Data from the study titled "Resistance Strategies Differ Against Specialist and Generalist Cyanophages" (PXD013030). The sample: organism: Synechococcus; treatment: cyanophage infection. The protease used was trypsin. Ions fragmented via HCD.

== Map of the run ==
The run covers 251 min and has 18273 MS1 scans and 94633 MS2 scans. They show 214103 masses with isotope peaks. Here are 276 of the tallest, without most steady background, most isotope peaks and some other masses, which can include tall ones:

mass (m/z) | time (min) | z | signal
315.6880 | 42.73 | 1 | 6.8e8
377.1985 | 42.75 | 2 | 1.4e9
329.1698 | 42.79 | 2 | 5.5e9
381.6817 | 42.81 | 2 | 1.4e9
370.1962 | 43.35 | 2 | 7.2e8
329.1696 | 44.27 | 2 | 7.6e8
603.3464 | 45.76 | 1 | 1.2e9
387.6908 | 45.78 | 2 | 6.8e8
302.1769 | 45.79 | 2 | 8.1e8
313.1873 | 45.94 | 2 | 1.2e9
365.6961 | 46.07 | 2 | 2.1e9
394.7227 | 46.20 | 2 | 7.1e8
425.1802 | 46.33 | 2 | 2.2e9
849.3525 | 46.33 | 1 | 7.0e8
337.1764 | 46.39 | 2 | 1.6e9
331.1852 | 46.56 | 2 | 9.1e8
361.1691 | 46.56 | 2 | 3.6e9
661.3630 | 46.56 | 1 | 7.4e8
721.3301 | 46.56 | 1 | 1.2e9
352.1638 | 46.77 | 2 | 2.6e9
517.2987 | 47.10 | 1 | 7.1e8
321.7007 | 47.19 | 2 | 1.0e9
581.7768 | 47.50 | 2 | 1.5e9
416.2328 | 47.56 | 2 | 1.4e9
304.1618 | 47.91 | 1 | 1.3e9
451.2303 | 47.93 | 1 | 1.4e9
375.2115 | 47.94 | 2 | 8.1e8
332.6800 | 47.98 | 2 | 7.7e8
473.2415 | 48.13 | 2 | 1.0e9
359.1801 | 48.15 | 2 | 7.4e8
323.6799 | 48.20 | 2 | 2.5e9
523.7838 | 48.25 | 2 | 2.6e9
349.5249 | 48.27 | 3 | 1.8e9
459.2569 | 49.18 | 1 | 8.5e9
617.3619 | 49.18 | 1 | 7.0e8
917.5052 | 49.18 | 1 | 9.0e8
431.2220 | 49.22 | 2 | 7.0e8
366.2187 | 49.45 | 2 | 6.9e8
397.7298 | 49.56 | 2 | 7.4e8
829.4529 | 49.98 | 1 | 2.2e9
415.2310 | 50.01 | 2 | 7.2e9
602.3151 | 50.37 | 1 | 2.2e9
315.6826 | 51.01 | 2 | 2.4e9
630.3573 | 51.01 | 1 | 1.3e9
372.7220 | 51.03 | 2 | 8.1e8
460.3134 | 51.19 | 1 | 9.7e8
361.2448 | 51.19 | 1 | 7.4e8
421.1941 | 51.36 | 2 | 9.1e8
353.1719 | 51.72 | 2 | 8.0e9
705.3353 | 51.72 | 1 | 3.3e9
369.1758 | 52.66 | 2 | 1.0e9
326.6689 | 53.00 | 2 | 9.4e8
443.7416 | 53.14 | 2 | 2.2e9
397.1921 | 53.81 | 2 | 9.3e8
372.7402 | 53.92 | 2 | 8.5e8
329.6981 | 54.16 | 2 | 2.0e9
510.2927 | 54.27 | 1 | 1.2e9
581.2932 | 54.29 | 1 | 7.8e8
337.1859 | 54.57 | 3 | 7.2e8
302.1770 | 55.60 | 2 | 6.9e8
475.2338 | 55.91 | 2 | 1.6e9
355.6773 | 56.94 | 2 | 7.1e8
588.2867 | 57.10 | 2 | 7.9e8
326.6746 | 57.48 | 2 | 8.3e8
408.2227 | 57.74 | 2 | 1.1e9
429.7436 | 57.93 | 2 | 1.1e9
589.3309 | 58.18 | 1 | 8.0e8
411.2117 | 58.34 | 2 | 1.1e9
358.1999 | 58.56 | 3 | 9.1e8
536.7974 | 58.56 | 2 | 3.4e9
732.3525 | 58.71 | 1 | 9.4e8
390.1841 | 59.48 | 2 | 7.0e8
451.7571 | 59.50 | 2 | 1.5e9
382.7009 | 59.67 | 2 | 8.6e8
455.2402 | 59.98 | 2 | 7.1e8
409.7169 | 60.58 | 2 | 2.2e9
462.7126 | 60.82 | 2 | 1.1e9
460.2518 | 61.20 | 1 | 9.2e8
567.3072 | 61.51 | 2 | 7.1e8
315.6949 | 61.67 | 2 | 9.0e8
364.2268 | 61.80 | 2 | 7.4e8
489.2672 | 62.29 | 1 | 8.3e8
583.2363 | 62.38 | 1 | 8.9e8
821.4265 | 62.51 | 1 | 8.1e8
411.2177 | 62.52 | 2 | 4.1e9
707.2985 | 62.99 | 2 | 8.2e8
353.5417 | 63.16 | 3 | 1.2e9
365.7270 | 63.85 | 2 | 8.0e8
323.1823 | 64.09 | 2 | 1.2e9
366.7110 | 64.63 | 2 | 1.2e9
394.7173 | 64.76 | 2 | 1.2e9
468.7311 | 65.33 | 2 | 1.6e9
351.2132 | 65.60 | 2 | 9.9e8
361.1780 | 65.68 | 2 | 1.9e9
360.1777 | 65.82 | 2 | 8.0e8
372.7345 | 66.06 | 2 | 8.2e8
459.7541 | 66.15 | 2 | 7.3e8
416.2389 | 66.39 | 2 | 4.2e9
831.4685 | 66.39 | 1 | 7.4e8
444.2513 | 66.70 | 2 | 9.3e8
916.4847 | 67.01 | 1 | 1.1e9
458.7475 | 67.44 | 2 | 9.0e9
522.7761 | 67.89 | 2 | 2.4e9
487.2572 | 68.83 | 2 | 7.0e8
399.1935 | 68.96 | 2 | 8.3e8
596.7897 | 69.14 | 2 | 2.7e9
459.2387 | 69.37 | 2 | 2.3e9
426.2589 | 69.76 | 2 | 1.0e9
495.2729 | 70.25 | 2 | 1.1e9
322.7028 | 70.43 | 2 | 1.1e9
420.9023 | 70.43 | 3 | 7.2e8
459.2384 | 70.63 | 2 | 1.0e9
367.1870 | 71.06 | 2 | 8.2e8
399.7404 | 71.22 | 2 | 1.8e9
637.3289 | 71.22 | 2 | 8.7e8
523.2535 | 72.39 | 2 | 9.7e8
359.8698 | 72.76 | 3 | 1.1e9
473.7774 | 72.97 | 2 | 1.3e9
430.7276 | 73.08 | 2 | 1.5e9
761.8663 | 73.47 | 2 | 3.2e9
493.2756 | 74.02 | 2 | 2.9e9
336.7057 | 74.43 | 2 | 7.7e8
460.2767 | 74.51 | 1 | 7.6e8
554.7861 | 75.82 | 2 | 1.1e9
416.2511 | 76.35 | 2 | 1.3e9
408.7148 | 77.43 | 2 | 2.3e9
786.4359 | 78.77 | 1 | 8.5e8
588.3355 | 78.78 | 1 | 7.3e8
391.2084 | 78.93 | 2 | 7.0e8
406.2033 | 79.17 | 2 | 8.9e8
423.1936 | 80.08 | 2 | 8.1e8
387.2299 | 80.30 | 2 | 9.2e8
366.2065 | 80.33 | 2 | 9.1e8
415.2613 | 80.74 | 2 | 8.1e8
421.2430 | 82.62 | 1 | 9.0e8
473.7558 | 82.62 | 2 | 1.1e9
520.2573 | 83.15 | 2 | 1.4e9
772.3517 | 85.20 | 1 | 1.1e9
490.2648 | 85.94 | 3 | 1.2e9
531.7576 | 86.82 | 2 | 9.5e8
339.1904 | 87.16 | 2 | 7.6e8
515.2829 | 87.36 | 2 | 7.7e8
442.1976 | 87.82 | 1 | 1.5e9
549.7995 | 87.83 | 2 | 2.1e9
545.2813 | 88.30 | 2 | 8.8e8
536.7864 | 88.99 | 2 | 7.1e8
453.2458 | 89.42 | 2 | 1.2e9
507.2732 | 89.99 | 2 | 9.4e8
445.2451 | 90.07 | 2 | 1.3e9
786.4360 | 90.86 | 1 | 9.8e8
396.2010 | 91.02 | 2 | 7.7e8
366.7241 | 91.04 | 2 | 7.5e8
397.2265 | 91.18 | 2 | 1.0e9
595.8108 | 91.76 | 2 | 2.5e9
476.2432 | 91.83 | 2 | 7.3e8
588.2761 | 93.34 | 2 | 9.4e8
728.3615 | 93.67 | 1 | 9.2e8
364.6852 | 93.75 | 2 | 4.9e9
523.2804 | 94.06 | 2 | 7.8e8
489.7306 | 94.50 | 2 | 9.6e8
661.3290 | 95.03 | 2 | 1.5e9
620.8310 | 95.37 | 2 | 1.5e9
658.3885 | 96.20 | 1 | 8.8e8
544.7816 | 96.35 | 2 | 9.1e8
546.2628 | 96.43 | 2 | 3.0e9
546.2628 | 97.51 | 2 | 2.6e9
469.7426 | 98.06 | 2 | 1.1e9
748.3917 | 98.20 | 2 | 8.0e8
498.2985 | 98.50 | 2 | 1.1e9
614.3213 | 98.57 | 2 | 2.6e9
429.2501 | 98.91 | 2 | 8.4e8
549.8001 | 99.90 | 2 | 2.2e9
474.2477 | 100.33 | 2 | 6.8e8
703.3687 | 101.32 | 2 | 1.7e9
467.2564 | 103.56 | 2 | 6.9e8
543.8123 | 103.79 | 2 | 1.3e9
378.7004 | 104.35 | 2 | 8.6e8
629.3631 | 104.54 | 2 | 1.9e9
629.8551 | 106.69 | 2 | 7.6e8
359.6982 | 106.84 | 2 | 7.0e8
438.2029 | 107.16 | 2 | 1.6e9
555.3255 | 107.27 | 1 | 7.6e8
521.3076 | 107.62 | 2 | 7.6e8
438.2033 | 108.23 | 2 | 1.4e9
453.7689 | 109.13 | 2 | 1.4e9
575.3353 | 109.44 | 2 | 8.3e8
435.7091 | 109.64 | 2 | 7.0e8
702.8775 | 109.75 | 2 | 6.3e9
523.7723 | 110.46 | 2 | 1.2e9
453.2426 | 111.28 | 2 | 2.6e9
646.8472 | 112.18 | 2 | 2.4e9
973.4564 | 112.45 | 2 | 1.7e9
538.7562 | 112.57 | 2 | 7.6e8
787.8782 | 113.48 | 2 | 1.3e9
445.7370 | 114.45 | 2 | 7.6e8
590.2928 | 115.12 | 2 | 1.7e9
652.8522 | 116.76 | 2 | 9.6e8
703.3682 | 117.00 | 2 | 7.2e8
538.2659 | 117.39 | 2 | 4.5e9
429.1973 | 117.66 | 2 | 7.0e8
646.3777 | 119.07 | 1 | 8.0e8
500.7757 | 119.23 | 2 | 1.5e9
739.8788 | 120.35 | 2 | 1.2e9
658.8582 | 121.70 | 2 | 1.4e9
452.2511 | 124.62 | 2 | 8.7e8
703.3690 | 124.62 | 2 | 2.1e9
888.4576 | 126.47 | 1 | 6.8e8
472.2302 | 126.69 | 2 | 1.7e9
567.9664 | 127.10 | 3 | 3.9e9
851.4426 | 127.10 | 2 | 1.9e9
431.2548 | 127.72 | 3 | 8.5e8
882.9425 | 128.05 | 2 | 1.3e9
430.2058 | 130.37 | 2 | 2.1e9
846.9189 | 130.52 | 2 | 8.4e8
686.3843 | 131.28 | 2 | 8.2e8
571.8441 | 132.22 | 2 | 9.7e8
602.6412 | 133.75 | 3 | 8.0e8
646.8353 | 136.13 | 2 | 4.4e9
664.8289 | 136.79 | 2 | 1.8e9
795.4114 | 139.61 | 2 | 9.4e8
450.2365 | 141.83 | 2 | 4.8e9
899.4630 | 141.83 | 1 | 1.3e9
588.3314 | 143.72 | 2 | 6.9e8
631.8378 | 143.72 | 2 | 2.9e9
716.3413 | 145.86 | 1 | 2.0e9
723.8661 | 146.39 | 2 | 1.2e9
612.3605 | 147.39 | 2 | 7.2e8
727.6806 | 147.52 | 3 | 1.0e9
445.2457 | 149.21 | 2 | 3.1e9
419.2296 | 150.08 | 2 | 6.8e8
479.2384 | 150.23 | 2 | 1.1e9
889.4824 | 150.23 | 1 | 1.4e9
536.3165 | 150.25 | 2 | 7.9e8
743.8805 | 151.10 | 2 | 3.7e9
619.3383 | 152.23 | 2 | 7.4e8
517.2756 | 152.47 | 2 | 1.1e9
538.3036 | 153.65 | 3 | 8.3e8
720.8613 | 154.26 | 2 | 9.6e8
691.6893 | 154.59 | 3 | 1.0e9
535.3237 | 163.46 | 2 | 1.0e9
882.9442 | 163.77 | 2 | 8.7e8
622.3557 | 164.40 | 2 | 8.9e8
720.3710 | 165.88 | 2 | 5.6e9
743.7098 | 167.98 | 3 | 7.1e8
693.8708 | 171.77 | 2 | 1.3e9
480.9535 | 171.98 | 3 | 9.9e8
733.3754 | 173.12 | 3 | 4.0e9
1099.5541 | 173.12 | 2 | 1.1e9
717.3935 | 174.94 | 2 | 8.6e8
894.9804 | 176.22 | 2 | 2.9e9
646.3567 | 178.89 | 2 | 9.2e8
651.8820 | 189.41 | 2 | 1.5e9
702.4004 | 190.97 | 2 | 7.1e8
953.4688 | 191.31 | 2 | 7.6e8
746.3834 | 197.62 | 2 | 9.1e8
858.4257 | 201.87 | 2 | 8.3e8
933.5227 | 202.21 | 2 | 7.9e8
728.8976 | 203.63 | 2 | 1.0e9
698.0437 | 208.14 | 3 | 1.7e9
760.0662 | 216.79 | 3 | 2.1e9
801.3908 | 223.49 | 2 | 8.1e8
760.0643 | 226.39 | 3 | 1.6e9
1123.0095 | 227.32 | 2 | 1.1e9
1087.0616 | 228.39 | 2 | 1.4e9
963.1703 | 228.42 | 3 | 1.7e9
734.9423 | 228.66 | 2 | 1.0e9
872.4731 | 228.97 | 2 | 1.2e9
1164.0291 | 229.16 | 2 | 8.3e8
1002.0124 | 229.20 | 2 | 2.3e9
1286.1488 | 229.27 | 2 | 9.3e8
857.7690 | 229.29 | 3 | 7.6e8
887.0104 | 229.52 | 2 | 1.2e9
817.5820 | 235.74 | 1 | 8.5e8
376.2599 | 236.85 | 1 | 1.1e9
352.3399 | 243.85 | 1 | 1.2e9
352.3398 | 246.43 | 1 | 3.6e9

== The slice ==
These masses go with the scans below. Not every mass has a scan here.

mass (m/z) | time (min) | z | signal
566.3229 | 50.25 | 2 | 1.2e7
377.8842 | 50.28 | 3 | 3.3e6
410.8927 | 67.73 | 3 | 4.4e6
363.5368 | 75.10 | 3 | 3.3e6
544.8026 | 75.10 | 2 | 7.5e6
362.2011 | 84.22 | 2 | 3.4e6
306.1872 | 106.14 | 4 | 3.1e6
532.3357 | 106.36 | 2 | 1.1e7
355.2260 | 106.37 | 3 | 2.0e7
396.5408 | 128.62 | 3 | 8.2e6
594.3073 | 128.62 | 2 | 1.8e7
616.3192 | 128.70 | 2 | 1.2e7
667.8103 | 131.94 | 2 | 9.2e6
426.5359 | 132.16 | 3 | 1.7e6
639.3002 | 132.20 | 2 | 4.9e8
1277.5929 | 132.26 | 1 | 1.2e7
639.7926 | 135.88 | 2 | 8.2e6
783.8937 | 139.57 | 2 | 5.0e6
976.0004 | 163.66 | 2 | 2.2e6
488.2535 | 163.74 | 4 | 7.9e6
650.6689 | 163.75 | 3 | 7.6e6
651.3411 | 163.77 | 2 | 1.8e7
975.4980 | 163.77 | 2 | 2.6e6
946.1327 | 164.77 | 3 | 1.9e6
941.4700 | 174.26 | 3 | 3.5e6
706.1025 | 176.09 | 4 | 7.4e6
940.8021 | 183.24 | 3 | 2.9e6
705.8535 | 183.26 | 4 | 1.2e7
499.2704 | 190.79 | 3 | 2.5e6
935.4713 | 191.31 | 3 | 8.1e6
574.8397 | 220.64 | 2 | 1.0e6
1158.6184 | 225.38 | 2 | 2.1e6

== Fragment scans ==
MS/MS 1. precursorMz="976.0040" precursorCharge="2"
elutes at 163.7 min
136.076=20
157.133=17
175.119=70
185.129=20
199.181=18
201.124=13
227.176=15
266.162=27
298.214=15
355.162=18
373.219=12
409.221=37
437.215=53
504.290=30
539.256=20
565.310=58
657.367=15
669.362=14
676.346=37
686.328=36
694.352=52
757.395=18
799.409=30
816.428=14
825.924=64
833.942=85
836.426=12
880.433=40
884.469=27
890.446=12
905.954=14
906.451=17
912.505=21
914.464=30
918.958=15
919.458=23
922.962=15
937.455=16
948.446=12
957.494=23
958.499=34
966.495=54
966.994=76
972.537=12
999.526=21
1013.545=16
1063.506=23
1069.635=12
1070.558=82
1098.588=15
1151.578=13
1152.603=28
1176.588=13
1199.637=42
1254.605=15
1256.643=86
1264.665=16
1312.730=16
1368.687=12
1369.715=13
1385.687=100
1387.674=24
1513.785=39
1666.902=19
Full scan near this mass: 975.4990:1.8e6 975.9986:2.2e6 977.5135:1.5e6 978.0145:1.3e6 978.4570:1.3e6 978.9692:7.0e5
Marked peaks: 175.12 [y1] | 539.26 [y4] | 686.33 [y5] | 799.41 [y6] | 1013.55 [y8] | 1070.56 [y9] | 1256.64 [y10] | 1385.69 [y11] | 1513.79 [y12] | 757.40 [y12++] | 825.92 [y13++] | 890.45 [y14++] | 918.96 [y15++] | 437.22 [b4] | 565.31 [b5] | 694.35 [b6] | 880.43 [b7] | 937.46 [b8] | 1151.58 [b10] | 1264.67 [b11] | 676.35 [b6-H2O] | 409.22 [a4] | 966.50 [p-H2O++] | 966.99 [p-NH3++] | 199.18 [int(LI-CO)] | 227.18 [int(LI)] | 266.16 [int(HK)] | 136.08 [Y immonium] | 919.46 [y15++ 13C]
Potential peptides:
- IGEHKEWGTLIFNYSR at M+1: 99%

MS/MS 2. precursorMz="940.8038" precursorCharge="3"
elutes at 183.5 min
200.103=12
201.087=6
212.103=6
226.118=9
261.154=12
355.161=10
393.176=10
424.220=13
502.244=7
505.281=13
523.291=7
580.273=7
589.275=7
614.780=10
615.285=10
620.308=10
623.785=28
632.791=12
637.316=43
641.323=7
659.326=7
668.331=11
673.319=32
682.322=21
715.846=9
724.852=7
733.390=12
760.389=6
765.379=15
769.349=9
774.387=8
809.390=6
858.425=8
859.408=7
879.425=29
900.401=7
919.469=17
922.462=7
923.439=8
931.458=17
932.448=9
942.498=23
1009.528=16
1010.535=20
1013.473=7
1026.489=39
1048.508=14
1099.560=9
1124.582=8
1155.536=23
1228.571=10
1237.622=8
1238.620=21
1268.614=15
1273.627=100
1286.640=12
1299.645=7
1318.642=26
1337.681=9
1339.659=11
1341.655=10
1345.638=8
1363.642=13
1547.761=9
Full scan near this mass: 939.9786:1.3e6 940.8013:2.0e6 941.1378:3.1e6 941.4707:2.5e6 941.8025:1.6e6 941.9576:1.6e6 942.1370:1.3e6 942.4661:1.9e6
Marked peaks: 261.15 [y2] | 505.28 [y4] | 620.31 [y5] | 733.39 [y6] | 919.47 [y7] | 1048.51 [y8] | 1273.63 [y10] | 637.32 [y10++] | 1318.64 [y23++] | 879.43 [y23+++] | 724.85 [b14++] | 1547.76 [b15] | 774.39 [b15++] | 580.27 [y9-NH3++] | 1286.64 [y23-CH4SO++] | 715.85 [b14-H2O++] | 765.38 [b15-H2O++] | 355.16 [int(PQE)] | 769.35 [int(PQEWLD)]
Potential peptides:
- AIPNTHLVM(+15.99)HGSSSVPQEWLDMINK: 90%

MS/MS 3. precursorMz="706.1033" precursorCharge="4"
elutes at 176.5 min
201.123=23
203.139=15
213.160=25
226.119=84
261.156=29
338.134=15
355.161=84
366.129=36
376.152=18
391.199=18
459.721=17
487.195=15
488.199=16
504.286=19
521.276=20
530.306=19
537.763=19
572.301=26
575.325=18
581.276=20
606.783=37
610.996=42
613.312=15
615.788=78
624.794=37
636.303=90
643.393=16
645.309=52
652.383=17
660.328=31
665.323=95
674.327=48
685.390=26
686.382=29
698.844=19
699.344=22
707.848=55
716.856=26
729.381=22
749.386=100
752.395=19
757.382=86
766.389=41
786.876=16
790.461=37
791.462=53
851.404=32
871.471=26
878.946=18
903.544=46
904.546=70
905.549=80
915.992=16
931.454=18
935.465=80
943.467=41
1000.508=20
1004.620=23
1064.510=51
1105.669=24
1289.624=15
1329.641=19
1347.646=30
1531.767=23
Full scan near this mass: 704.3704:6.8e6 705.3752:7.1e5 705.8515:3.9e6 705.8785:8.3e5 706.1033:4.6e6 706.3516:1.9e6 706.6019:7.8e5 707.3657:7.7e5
Marked peaks: 261.16 [y2] | 521.28 [y4] | 636.30 [y5] | 749.39 [y6] | 935.47 [y7] | 1064.51 [y8] | 1289.62 [y10] | 645.31 [y10++] | 716.86 [b14++] | 1531.77 [b15] | 766.39 [b15++] | 878.95 [b17++] | 943.47 [b18++] | 572.30 [y5-CH4SO] | 685.39 [y6-CH4SO] | 871.47 [y7-CH4SO] | 459.72 [y7-NH3++] | 1000.51 [y8-CH4SO] | 613.31 [y10-CH4SO++] | 707.85 [b14-H2O++] | 757.38 [b15-H2O++] | 355.16 [int(PQE)] | 376.15 [int(LDM(+15.99))]
Potential peptides:
- AIPNTHLVMHGSSSVPQEWLDM(+15.99)INK at M+1: 90%

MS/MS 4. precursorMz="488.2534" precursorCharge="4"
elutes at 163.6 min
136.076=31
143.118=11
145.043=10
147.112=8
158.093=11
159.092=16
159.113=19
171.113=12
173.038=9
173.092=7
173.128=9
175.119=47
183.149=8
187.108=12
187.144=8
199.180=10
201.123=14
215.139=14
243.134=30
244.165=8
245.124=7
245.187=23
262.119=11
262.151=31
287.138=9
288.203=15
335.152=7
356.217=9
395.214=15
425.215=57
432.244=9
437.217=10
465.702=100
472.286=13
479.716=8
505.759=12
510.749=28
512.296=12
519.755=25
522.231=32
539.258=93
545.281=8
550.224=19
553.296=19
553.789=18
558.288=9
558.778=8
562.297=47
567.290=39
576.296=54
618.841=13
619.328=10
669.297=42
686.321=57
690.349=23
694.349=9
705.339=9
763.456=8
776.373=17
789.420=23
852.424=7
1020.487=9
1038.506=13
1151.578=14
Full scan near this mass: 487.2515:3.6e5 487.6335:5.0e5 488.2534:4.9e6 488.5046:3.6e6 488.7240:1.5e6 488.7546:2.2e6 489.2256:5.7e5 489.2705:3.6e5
Marked peaks: 175.12 [y1] | 262.15 [y2] | 425.22 [y3] | 539.26 [y4] | 686.32 [y5] | 171.11 [b2] | 437.22 [b4] | 694.35 [b6] | 1038.51 [b9] | 519.76 [b9++] | 1151.58 [b10] | 576.30 [b10++] | 158.09 [y1-NH3] | 245.12 [y2-NH3] | 522.23 [y4-NH3] | 669.30 [y5-NH3] | 335.15 [y5-NH3++] | 1020.49 [b9-H2O] | 510.75 [b9-H2O++] | 567.29 [b10-H2O++] | 143.12 [a2] | 187.14 [int(TL-CO)] | 215.14 [int(TL)] | 262.12 [int(FN)] | 136.08 [Y immonium] | 159.09 [W immonium]
Potential peptides:
- IGEHKEWGTLIFNYSR: 99%

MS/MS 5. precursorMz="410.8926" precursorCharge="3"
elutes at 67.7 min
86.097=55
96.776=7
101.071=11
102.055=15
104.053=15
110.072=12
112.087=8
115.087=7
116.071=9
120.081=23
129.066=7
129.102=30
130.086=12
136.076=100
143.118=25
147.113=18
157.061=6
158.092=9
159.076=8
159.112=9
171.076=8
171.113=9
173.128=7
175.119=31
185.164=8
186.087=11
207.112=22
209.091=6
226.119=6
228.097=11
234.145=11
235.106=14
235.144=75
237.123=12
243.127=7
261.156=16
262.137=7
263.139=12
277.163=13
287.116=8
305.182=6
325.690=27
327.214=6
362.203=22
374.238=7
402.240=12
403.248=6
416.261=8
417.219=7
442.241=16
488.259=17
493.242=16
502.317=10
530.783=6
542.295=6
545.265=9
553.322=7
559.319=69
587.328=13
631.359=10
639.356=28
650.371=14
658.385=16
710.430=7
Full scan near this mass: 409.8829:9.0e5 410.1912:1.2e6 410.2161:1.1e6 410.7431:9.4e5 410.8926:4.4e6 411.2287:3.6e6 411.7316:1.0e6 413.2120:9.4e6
Marked peaks: 147.11 [y1] | 234.15 [y2] | 305.18 [y3] | 362.20 [y4] | 493.24 [y5] | 530.78 [y10++] | 171.11 [b2] | 327.21 [b3] | 639.36 [b6] | 129.10 [y1-H2O] | 130.09 [y1-NH3] | 143.12 [a2] | 104.05 [M immonium] | 112.09 [R-NH3 immonium]
Potential peptides:
- AVRPTNVMGASK: 99%

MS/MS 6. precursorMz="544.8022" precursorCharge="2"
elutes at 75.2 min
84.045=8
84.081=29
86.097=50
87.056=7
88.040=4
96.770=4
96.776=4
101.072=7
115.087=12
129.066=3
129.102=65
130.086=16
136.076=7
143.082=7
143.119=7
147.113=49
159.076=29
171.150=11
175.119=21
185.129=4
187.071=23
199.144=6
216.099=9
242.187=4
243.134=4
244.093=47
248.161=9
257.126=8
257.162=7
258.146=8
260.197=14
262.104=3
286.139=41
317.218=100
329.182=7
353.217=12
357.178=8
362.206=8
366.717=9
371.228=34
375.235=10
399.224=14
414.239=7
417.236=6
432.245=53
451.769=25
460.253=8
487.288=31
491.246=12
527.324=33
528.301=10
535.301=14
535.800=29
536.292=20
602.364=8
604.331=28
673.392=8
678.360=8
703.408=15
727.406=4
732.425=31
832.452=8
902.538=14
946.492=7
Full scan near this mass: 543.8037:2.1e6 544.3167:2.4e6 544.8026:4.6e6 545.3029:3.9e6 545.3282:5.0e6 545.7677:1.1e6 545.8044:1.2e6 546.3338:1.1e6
Marked peaks: 147.11 [y1] | 248.16 [y2] | 362.21 [y3] | 491.25 [y4] | 604.33 [y5] | 732.43 [y6] | 366.72 [y6++] | 902.54 [y8] | 451.77 [y8++] | 487.29 [y9++] | 187.07 [b2] | 244.09 [b3] | 357.18 [b4] | 727.41 [b7] | 129.10 [y1-H2O] | 130.09 [y1-NH3] | 88.04 [a1] | 159.08 [a2] | 216.10 [a3] | 329.18 [a4] | 535.80 [p-H2O++] | 536.29 [p-NH3++] | 101.07 [int(AG-CO)] | 129.07 [int(AG)] | 242.19 [int(LK)] | 243.13 [int(LE)] | 353.22 [int(KLE-H2O)] | 371.23 [int(KLE)] | 84.05 [E-H2O immonium] | 84.08 [K-NH3 immonium] | 86.10 [L/I immonium] | 87.06 [N immonium]
Potential peptides:
- DAGLKLENTK: 99%

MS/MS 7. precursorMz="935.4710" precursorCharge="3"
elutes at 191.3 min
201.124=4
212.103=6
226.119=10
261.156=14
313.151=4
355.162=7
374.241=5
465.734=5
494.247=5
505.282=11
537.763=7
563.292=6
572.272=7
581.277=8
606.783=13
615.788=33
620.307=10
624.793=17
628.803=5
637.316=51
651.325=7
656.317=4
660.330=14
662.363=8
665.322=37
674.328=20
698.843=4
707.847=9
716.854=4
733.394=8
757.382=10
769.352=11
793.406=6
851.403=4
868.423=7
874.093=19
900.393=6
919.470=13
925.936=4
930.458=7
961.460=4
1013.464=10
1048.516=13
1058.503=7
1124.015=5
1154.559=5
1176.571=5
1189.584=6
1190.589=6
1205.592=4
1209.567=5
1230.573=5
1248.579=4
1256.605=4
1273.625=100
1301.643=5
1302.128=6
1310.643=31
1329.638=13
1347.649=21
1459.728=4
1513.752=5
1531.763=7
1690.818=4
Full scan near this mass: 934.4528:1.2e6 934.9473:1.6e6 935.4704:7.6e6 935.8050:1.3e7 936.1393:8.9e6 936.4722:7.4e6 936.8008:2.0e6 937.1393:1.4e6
Compared with scan 2, this peptide measures about 16.00 Da lighter. Recurring here: that scan's y2, y4, y5, y6, y7, y8, y10 and y10++. Moved by the same mass, divided by the ion's charge: scan 2's b14++ to 716.85, b15 to 1531.76, y23++ to 1310.64, y23+++ to 874.09.
Marked peaks: 261.16 [y2] | 374.24 [y3] | 505.28 [y4] | 620.31 [y5] | 733.39 [y6] | 919.47 [y7] | 1048.52 [y8] | 1176.57 [y9] | 1273.63 [y10] | 637.32 [y10++] | 1459.73 [y12] | 1690.82 [y15] | 1154.56 [y20++] | 1310.64 [y23++] | 874.09 [y23+++] | 716.85 [b14++] | 1531.76 [b15] | 1329.64 [b24++] | 1256.61 [y10-NH3] | 628.80 [y10-NH3++] | 1301.64 [y23-H2O++] | 1302.13 [y23-NH3++] | 707.85 [b14-H2O++] | 1513.75 [b15-H2O] | 757.38 [b15-H2O++] | 212.10 [int(PN)] | 226.12 [int(PQ)] | 313.15 [int(PNT)] | 355.16 [int(PQE)] | 563.29 [int(PNTHL)] | 662.36 [int(PNTHLV)] | 769.35 [int(PQEWLD)]
Potential peptides:
- AIPNTHLVMHGSSSVPQEWLDMINK: 99%

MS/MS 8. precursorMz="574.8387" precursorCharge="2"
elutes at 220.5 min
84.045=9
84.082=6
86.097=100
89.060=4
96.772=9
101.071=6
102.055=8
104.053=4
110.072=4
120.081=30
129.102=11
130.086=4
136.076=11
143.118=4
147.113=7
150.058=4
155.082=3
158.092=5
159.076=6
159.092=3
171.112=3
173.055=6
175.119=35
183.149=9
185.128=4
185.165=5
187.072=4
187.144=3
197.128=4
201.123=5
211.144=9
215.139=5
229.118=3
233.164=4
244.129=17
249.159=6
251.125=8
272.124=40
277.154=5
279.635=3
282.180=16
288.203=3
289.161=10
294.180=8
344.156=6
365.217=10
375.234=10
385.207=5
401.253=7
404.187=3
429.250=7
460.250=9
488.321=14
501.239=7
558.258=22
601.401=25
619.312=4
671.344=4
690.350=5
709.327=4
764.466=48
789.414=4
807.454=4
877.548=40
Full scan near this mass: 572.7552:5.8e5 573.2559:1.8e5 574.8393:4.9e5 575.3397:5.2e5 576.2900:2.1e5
Marked peaks: 175.12 [y1] | 288.20 [y2] | 375.23 [y3] | 488.32 [y4] | 601.40 [y5] | 764.47 [y6] | 877.55 [y7] | 173.06 [b2] | 272.12 [b3] | 385.21 [b4] | 158.09 [y1-NH3] | 244.13 [a3] | 201.12 [int(LS)] | 249.16 [int(LY-CO)] | 277.15 [int(LY)] | 86.10 [L/I immonium] | 136.08 [Y immonium]
Potential peptides:
- DGVLYLLSLR: 99%

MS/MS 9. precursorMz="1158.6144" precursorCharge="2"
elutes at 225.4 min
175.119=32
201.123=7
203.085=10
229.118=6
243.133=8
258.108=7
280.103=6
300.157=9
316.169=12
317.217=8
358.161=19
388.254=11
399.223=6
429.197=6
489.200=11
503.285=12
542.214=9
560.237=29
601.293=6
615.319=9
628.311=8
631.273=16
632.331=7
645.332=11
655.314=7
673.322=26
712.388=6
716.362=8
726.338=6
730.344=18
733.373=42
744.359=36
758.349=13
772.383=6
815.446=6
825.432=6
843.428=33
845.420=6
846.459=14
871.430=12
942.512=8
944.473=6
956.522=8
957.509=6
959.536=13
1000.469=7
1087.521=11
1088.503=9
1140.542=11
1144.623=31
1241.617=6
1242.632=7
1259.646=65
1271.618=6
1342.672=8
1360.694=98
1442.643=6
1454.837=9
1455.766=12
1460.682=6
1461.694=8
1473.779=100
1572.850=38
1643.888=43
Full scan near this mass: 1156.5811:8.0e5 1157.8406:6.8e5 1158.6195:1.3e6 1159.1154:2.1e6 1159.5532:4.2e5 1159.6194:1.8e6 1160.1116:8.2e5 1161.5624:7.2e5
Marked peaks: 317.22 [y3] | 388.25 [y4] | 503.29 [y5] | 632.33 [y6] | 733.37 [y7] | 846.46 [y8] | 959.54 [y9] | 1144.62 [y11] | 1259.65 [y12] | 1360.69 [y13] | 1473.78 [y14] | 1572.85 [y15] | 1643.89 [y16] | 203.09 [b2] | 316.17 [b3] | 560.24 [b5] | 673.32 [b6] | 744.36 [b7] | 843.43 [b8] | 942.51 [y9-NH3] | 1242.63 [y12-NH3] | 1342.67 [y13-H2O] | 1455.77 [y14-H2O] | 655.31 [b6-H2O] | 645.33 [a6] | 716.36 [a7] | 201.12 [int(DI-CO)] | 229.12 [int(DI)] | 243.13 [int(LE)] | 300.16 [int(DIA)] | 358.16 [int(LED)] | 399.22 [int(DIAV)] | 429.20 [int(EDIA)] | 489.20 [int(MLED)]
Potential peptides:
- AMLEDIAVLTN(+0.98)GQLITEDAGLK: 90%

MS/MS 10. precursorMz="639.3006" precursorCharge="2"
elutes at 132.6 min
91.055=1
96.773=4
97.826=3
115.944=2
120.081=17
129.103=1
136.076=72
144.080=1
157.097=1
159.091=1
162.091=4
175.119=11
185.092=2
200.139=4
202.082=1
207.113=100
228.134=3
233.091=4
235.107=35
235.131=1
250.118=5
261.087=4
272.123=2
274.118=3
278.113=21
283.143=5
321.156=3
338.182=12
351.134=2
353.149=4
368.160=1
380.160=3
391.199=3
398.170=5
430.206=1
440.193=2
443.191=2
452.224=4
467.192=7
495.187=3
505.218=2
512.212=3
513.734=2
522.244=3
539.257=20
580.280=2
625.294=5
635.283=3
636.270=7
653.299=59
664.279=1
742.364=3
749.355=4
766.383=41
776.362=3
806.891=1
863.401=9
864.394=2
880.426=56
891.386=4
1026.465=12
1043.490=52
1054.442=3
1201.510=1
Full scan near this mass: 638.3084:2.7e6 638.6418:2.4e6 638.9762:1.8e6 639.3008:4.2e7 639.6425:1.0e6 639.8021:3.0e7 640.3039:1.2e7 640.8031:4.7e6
Marked peaks: 175.12 [y1] | 338.18 [y2] | 452.22 [y3] | 539.26 [y4] | 653.30 [y5] | 766.38 [y6] | 880.43 [y7] | 1043.49 [y8] | 522.24 [y8++] | 235.11 [b2] | 398.17 [b3] | 512.21 [b4] | 625.29 [b5] | 321.16 [y2-NH3] | 635.28 [y5-H2O] | 636.27 [y5-NH3] | 749.36 [y6-NH3] | 863.40 [y7-NH3] | 1026.47 [y8-NH3] | 513.73 [y8-NH3++] | 380.16 [b3-H2O] | 495.19 [b4-NH3] | 207.11 [a2] | 200.14 [int(NL-CO)] | 202.08 [int(NS)] | 228.13 [int(NL)] | 250.12 [int(YN-CO)] | 278.11 [int(YN)] | 391.20 [int(YNL)] | 120.08 [F immonium] | 136.08 [Y immonium]
Potential peptides:
- SFYNLNSNYR: 99%

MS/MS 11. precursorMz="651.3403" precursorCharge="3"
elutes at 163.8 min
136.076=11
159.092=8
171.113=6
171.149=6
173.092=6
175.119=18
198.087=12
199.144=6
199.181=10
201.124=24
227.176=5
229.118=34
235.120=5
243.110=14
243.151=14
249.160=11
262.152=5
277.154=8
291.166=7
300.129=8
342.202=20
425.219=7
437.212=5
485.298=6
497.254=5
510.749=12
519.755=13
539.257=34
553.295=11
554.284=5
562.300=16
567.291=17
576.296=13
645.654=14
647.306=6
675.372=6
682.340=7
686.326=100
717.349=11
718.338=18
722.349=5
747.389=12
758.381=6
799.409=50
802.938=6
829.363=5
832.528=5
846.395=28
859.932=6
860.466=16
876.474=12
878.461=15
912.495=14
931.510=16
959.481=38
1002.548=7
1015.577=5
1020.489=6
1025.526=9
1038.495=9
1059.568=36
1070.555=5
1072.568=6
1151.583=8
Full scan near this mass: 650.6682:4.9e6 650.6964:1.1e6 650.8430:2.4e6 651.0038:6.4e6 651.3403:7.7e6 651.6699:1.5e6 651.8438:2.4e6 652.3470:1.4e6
Marked peaks: 175.12 [y1] | 262.15 [y2] | 539.26 [y4] | 686.33 [y5] | 799.41 [y6] | 912.50 [y7] | 1070.56 [y9] | 171.11 [b2] | 437.21 [b4] | 1038.50 [b9] | 519.76 [b9++] | 1151.58 [b10] | 576.30 [b10++] | 1020.49 [b9-H2O] | 510.75 [b9-H2O++] | 567.29 [b10-H2O++] | 136.08 [Y immonium] | 159.09 [W immonium]
Potential peptides:
- IGEHKEWGTLIFNYSR at M+2: 99%

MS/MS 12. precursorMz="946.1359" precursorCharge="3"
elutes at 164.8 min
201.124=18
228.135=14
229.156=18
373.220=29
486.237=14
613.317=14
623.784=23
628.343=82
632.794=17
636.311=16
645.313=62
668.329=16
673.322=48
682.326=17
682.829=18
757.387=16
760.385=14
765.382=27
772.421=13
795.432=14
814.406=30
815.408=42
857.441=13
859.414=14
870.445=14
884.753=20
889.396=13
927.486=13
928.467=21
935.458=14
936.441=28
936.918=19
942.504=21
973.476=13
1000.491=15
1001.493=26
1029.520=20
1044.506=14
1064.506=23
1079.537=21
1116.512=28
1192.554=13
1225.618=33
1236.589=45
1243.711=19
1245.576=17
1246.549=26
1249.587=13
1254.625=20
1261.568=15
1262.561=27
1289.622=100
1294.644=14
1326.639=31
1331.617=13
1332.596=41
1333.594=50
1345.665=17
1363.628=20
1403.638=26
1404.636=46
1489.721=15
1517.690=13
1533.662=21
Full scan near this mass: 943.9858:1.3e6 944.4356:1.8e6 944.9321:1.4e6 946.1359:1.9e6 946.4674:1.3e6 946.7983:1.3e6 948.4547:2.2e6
Marked peaks: 636.31 [y5] | 935.46 [y7] | 1064.51 [y8] | 1192.55 [y9] | 1289.62 [y10] | 645.31 [y10++] | 1326.64 [y23++] | 884.75 [y23+++] | 1044.51 [b19++] | 1345.67 [b24++] | 1225.62 [y10-CH4SO] | 613.32 [y10-CH4SO++] | 765.38 [b15-H2O++] | 814.41 [b16-NH3++]
Potential peptides:
- AIPNTHLVM(+15.99)HGSSSVPQEWLDM(+15.99)INK: 35%

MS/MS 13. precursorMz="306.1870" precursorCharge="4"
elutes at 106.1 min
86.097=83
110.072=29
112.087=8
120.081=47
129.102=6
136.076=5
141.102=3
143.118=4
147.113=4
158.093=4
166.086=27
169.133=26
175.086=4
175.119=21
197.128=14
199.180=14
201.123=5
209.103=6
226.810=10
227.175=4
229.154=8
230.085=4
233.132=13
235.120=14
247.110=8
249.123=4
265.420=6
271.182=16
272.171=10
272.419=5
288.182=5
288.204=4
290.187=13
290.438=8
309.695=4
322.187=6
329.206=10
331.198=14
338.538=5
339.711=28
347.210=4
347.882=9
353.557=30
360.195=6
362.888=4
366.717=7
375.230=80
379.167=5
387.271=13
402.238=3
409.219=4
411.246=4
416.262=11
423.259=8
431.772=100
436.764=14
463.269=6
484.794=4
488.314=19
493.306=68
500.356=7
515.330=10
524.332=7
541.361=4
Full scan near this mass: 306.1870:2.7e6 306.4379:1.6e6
Marked peaks: 175.12 [y1] | 272.17 [y2] | 541.36 [y4] | 271.18 [y4++] | 339.71 [y5++] | 226.81 [y5+++] | 375.23 [y6++] | 431.77 [y7++] | 288.18 [y7+++] | 488.31 [y8++] | 247.11 [b2] | 360.20 [b3] | 158.09 [y1-NH3] | 411.25 [y3-NH3] | 524.33 [y4-NH3] | 331.20 [y5-NH3++] | 366.72 [y6-NH3++] | 423.26 [y7-NH3++] | 290.19 [p-CH4SO++++] | 199.18 [int(LL-CO)] | 209.10 [int(AH)] | 227.18 [int(LL)] | 322.19 [int(LAH)] | 86.10 [L/I immonium] | 110.07 [H immonium] | 112.09 [R-NH3 immonium] | 290.44 [p-CH4SO++++ 13C]
Potential peptides:
- VM(+15.99)LLAHLRPR: 99%

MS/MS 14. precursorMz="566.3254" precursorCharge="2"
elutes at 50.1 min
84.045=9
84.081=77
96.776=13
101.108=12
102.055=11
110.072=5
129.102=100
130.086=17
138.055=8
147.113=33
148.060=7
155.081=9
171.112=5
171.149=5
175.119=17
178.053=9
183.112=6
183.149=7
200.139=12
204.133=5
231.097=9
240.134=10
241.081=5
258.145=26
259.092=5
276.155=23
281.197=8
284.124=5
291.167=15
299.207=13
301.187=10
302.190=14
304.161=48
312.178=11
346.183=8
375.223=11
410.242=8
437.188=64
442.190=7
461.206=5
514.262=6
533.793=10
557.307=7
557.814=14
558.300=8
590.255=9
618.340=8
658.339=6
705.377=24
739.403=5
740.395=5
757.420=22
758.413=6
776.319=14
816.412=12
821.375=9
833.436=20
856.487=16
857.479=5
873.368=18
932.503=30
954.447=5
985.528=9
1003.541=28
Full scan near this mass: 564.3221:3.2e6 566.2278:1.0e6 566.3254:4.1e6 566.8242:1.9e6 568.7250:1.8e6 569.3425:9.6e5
Marked peaks: 147.11 [y1] | 276.16 [y2] | 375.22 [y3] | 618.34 [y6] | 705.38 [y7] | 833.44 [y8] | 932.50 [y9] | 1003.54 [y10] | 200.14 [b2] | 299.21 [b3] | 757.42 [b8] | 856.49 [b9] | 985.53 [b10] | 129.10 [y1-H2O] | 130.09 [y1-NH3] | 258.15 [y2-H2O] | 816.41 [y8-NH3] | 183.11 [b2-NH3] | 281.20 [b3-H2O] | 410.24 [b4-NH3] | 739.40 [b8-H2O] | 740.40 [b8-NH3] | 101.11 [a1] | 84.05 [E-H2O immonium] | 84.08 [K-NH3 immonium] | 102.06 [E immonium]
Potential peptides:
- KAVQSGSVVEK: 99%

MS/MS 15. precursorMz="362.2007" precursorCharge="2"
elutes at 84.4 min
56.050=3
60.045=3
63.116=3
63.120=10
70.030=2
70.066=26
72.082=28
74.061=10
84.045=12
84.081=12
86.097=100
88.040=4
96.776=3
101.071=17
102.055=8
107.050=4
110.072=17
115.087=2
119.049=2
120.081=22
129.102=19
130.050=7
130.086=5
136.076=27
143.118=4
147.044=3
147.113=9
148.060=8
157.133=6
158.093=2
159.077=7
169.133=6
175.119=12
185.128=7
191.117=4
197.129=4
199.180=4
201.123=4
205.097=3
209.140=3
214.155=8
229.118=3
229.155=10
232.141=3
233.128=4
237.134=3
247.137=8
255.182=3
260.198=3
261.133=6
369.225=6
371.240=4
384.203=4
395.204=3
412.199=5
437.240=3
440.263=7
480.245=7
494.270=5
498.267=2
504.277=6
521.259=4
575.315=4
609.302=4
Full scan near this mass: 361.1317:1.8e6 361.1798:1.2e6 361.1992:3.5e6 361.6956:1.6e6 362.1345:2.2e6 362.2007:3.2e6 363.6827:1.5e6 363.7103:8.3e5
Marked peaks: none made
Potential peptides: no peptide assigned

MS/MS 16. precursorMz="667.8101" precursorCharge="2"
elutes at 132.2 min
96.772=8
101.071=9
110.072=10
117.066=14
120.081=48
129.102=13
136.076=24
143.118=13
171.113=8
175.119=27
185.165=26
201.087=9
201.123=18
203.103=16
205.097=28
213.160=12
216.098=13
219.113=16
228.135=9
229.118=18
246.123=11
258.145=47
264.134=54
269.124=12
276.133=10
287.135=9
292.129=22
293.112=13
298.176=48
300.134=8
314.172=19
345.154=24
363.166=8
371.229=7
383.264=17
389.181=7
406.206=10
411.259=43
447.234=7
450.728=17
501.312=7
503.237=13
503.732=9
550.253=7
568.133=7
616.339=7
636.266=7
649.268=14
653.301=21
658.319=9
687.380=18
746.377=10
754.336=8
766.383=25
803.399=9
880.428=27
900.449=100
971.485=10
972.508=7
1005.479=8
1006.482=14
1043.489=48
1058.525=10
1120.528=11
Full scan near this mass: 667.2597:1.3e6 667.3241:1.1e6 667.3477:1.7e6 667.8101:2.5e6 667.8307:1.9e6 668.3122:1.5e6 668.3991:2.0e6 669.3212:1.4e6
Against scan 10, this peptide measures about 57.02 Da heavier. The peaks in common include that scan's y1, y5, y6, y7 and y8. Moved by the same mass: scan 10's b2 to 292.13.
Marked peaks: 175.12 [y1] | 653.30 [y5] | 766.38 [y6] | 880.43 [y7] | 1043.49 [y8] | 292.13 [b2] | 117.07 [a1] | 264.13 [a2] | 120.08 [F immonium] | 136.08 [Y immonium]
Potential peptides:
- (+57.02)-SFYNLNSNYR: 55%

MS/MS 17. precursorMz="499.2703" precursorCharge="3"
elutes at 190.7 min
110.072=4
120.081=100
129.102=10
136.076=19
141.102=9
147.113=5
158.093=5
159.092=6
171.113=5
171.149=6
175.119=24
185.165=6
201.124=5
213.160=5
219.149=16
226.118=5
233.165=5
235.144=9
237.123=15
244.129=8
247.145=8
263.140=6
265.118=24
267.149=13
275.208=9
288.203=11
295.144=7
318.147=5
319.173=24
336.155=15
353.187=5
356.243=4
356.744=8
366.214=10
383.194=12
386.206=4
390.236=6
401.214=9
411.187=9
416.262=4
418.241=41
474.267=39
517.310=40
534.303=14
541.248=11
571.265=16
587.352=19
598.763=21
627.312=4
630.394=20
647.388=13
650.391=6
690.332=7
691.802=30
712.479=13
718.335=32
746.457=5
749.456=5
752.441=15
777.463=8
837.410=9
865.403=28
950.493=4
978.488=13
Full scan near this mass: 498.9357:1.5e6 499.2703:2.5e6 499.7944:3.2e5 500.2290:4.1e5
Marked peaks: 175.12 [y1] | 319.17 [y3] | 418.24 [y4] | 517.31 [y5] | 630.39 [y6] | 777.46 [y7] | 571.27 [b5] | 718.34 [b6] | 865.40 [b7] | 978.49 [b8] | 158.09 [y1-NH3] | 401.21 [y4-NH3] | 837.41 [a7] | 950.49 [a8] | 185.17 [int(LV-CO)] | 213.16 [int(LV)] | 226.12 [int(VGS-H2O)] | 244.13 [int(VGS)] | 267.15 [int(FF-CO)] | 295.14 [int(FF)] | 120.08 [F immonium]
Potential peptides:
- RMPDAFFLVVGSR at M+1: 99%

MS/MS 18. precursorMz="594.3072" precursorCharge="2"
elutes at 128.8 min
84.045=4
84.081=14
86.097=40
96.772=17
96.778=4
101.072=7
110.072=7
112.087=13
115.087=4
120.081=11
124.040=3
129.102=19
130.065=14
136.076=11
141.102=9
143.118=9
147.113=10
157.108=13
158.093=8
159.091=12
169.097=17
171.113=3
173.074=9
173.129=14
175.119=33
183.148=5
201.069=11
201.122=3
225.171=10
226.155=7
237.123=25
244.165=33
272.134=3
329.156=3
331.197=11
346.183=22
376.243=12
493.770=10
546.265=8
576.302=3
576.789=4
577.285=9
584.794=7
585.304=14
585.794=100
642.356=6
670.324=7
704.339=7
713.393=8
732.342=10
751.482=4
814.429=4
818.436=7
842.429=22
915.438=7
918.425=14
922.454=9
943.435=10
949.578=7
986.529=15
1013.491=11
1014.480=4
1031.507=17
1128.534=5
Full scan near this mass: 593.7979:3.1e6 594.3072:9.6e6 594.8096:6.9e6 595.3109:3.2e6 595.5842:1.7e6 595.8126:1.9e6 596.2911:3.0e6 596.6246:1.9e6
Marked peaks: 175.12 [y1] | 346.18 [y3] | 546.27 [y5] | 732.34 [y6] | 918.43 [y7] | 1031.51 [y8] | 642.36 [b4] | 713.39 [b5] | 842.43 [b6] | 1013.49 [b8] | 157.11 [y1-H2O] | 158.09 [y1-NH3] | 272.13 [y2-NH3] | 329.16 [y3-NH3] | 1014.48 [y8-NH3] | 585.30 [p-H2O++] | 585.79 [p-NH3++] | 84.05 [E-H2O immonium] | 86.10 [L/I immonium] | 112.09 [R-NH3 immonium] | 159.09 [W immonium]
Potential peptides:
- RLWWAEGNR: 99%

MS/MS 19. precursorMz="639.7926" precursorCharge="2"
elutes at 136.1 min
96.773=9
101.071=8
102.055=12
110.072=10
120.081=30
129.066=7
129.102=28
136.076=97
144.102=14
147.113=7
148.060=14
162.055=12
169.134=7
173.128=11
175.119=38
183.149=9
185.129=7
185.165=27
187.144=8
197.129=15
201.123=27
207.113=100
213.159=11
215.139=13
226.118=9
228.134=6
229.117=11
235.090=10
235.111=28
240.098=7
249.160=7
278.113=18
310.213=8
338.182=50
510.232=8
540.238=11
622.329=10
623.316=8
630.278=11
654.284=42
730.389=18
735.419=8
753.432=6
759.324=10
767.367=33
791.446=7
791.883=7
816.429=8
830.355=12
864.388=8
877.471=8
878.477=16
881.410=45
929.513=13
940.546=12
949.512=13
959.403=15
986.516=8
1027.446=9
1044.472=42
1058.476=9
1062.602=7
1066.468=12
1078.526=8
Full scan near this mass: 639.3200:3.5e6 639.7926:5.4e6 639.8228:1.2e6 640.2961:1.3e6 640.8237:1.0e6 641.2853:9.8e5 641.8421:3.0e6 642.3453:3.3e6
Compared with scan 10, this peptide measures about 0.98 Da heavier. Recurring here: scan 10's b2, y1 and y2. Moved by the same mass: scan 10's y4 to 540.24, y5 to 654.28, y6 to 767.37, y7 to 881.41, y8 to 1044.47.
Marked peaks: 175.12 [y1] | 338.18 [y2] | 540.24 [y4] | 654.28 [y5] | 767.37 [y6] | 881.41 [y7] | 1044.47 [y8] | 235.11 [b2] | 864.39 [y7-NH3] | 1027.45 [y8-NH3] | 207.11 [a2] | 228.13 [int(NL)] | 278.11 [int(YN)] | 120.08 [F immonium] | 136.08 [Y immonium]
Potential peptides:
- SFYNLNSN(+0.98)YR: 98%

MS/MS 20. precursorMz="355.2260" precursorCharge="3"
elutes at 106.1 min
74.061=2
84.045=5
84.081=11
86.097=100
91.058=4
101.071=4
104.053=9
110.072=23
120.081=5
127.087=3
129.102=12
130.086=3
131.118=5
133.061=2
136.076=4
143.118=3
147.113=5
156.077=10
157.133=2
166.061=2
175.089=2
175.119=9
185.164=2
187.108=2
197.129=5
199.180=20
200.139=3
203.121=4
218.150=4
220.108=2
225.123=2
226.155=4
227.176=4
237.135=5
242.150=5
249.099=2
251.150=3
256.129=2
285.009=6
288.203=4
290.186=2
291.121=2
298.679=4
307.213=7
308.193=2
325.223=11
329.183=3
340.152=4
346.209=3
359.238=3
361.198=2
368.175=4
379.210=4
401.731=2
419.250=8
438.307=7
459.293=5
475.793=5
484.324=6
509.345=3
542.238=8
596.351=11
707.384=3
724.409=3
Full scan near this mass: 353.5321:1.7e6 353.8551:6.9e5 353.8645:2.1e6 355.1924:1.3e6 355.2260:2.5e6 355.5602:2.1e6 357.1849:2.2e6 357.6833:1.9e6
Marked peaks: 147.11 [y1] | 74.06 [y1++] | 218.15 [y2] | 346.21 [y3] | 459.29 [y4] | 596.35 [y5] | 298.68 [y5++] | 724.41 [y6] | 419.25 [y7++] | 475.79 [y8++] | 227.18 [b2] | 129.10 [y1-H2O] | 130.09 [y1-NH3] | 200.14 [y2-H2O] | 329.18 [y3-NH3] | 707.38 [y6-NH3] | 199.18 [a2] | 242.15 [int(LQ)] | 251.15 [int(HL)] | 379.21 [int(LQH)] | 84.05 [Q-NH3 immonium] | 84.08 [K-NH3 immonium] | 86.10 [L/I immonium] | 101.07 [Q immonium] | 110.07 [H immonium]
Potential peptides:
- LLLQHLQAK: 99%

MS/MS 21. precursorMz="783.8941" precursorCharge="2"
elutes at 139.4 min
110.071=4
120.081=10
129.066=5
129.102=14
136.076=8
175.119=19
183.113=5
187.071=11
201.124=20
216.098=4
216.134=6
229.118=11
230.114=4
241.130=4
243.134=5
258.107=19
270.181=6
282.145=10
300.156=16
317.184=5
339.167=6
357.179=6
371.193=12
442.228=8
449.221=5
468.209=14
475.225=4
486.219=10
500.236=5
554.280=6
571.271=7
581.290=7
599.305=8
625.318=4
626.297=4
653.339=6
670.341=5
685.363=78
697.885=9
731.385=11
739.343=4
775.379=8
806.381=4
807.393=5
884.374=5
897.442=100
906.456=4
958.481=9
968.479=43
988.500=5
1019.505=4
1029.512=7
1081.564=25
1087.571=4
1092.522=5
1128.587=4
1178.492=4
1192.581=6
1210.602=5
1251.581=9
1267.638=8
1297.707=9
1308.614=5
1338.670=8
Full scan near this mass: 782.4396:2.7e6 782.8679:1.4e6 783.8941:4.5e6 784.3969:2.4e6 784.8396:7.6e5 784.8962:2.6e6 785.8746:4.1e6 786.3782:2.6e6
Marked peaks: 175.12 [y1] | 475.23 [y4] | 685.36 [y6] | 897.44 [y8] | 449.22 [y8++] | 968.48 [y9] | 1081.56 [y10] | 1210.60 [y11] | 1267.64 [y12] | 1338.67 [y13] | 229.12 [b2] | 300.16 [b3] | 357.18 [b4] | 486.22 [b5] | 599.31 [b6] | 670.34 [b7] | 625.32 [y12-H2O++] | 282.15 [b3-H2O] | 339.17 [b4-H2O] | 468.21 [b5-H2O] | 581.29 [b6-H2O] | 201.12 [a2] | 775.38 [p-NH3++] | 129.07 [int(AG)] | 187.07 [int(GE)] | 243.13 [int(EL)] | 258.11 [int(AGE)] | 371.19 [int(AGEL)]
Potential peptides:
- EVAGELAPDPLNADR: 99%

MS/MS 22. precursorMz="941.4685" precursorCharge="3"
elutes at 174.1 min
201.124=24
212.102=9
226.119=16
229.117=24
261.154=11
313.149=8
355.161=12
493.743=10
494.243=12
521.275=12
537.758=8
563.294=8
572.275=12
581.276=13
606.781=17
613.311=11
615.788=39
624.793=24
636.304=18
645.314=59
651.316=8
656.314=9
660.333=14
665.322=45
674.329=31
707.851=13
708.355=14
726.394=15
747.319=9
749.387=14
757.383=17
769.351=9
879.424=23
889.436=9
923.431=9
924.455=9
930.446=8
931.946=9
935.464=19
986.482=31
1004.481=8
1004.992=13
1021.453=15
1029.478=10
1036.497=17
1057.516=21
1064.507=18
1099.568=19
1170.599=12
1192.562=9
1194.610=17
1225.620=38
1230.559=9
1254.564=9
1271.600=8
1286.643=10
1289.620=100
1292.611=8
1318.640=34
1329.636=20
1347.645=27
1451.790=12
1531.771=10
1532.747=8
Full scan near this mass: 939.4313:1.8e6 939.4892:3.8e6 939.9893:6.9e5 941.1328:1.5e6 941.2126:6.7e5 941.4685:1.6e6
Marked peaks: 261.15 [y2] | 521.28 [y4] | 636.30 [y5] | 749.39 [y6] | 935.46 [y7] | 1064.51 [y8] | 1192.56 [y9] | 1289.62 [y10] | 645.31 [y10++] | 1318.64 [y23++] | 879.42 [y23+++] | 1531.77 [b15] | 1036.50 [b19++] | 1225.62 [y10-CH4SO] | 1271.60 [y10-H2O] | 613.31 [y10-CH4SO++] | 1286.64 [y23-CH4SO++] | 707.85 [b14-H2O++] | 757.38 [b15-H2O++] | 313.15 [int(PNT)] | 355.16 [int(PQE)] | 563.29 [int(PNTHL)] | 769.35 [int(PQEWLD)] | 708.36 [b14-H2O++ 13C]
Potential peptides:
- AIPNTHLVMHGSSSVPQEWLDM(+15.99)INK at M+2: 90%

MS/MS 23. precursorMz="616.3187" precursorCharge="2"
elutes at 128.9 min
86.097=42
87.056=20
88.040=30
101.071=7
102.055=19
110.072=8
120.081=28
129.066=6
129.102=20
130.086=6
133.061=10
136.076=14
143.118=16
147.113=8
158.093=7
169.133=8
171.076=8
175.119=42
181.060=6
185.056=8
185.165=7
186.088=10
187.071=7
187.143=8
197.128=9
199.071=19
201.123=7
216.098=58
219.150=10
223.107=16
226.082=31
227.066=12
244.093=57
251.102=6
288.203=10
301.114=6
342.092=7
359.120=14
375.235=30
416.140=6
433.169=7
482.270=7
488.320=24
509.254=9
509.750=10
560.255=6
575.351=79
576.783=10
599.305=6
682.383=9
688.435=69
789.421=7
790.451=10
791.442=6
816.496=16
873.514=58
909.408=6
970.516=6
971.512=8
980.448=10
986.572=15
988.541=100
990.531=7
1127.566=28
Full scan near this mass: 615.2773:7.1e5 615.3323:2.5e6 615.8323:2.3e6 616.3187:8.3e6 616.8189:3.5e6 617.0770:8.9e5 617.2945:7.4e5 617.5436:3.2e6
Marked peaks: 175.12 [y1] | 575.35 [y5] | 688.44 [y6] | 816.50 [y7] | 873.51 [y8] | 988.54 [y9] | 244.09 [b2] | 359.12 [b3] | 416.14 [b4] | 158.09 [y1-NH3] | 971.51 [y9-NH3] | 226.08 [b2-H2O] | 227.07 [b2-NH3] | 342.09 [b3-NH3] | 87.06 [a1] | 216.10 [a2] | 186.09 [int(GQ)] | 201.12 [int(LS)] | 301.11 [int(DGQ)] | 86.10 [L/I immonium] | 88.04 [D immonium] | 101.07 [Q immonium] | 102.06 [E immonium]
Potential peptides:
- NEDGQLTLSVR: 99%

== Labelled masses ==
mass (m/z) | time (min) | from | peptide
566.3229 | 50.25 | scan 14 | KAVQSGSVVEK
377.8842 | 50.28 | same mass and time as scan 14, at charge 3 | KAVQSGSVVEK
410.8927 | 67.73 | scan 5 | AVRPTNVMGASK
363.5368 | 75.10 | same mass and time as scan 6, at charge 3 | DAGLKLENTK
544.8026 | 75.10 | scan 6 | DAGLKLENTK
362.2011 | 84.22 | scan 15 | unlabelled
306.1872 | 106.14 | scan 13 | VM(+15.99)LLAHLRPR
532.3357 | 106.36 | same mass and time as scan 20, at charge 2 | LLLQHLQAK
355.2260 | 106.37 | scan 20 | LLLQHLQAK
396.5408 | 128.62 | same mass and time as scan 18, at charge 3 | RLWWAEGNR
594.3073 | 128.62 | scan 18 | RLWWAEGNR
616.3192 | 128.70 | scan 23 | NEDGQLTLSVR
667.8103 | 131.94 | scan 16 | (+57.02)-SFYNLNSNYR (uncertain)
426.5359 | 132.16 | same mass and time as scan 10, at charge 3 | SFYNLNSNYR
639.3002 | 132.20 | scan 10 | SFYNLNSNYR
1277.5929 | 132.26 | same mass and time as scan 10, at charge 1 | SFYNLNSNYR
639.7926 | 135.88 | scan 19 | SFYNLNSN(+0.98)YR
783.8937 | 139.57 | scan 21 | EVAGELAPDPLNADR
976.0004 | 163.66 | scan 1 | IGEHKEWGTLIFNYSR at M+1
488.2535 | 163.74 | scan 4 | IGEHKEWGTLIFNYSR
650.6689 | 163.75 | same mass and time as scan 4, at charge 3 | IGEHKEWGTLIFNYSR
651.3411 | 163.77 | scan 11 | IGEHKEWGTLIFNYSR at M+2
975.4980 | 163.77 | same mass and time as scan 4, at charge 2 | IGEHKEWGTLIFNYSR
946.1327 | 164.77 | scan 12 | AIPNTHLVM(+15.99)HGSSSVPQEWLDM(+15.99)INK (only a guess)
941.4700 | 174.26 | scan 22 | AIPNTHLVMHGSSSVPQEWLDM(+15.99)INK at M+2
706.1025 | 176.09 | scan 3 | AIPNTHLVMHGSSSVPQEWLDM(+15.99)INK at M+1
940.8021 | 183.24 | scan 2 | AIPNTHLVM(+15.99)HGSSSVPQEWLDMINK
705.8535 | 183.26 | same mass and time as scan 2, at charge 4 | AIPNTHLVM(+15.99)HGSSSVPQEWLDMINK
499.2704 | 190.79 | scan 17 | RMPDAFFLVVGSR at M+1
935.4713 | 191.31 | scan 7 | AIPNTHLVMHGSSSVPQEWLDMINK
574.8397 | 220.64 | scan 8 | DGVLYLLSLR
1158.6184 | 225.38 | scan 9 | AMLEDIAVLTN(+0.98)GQLITEDAGLK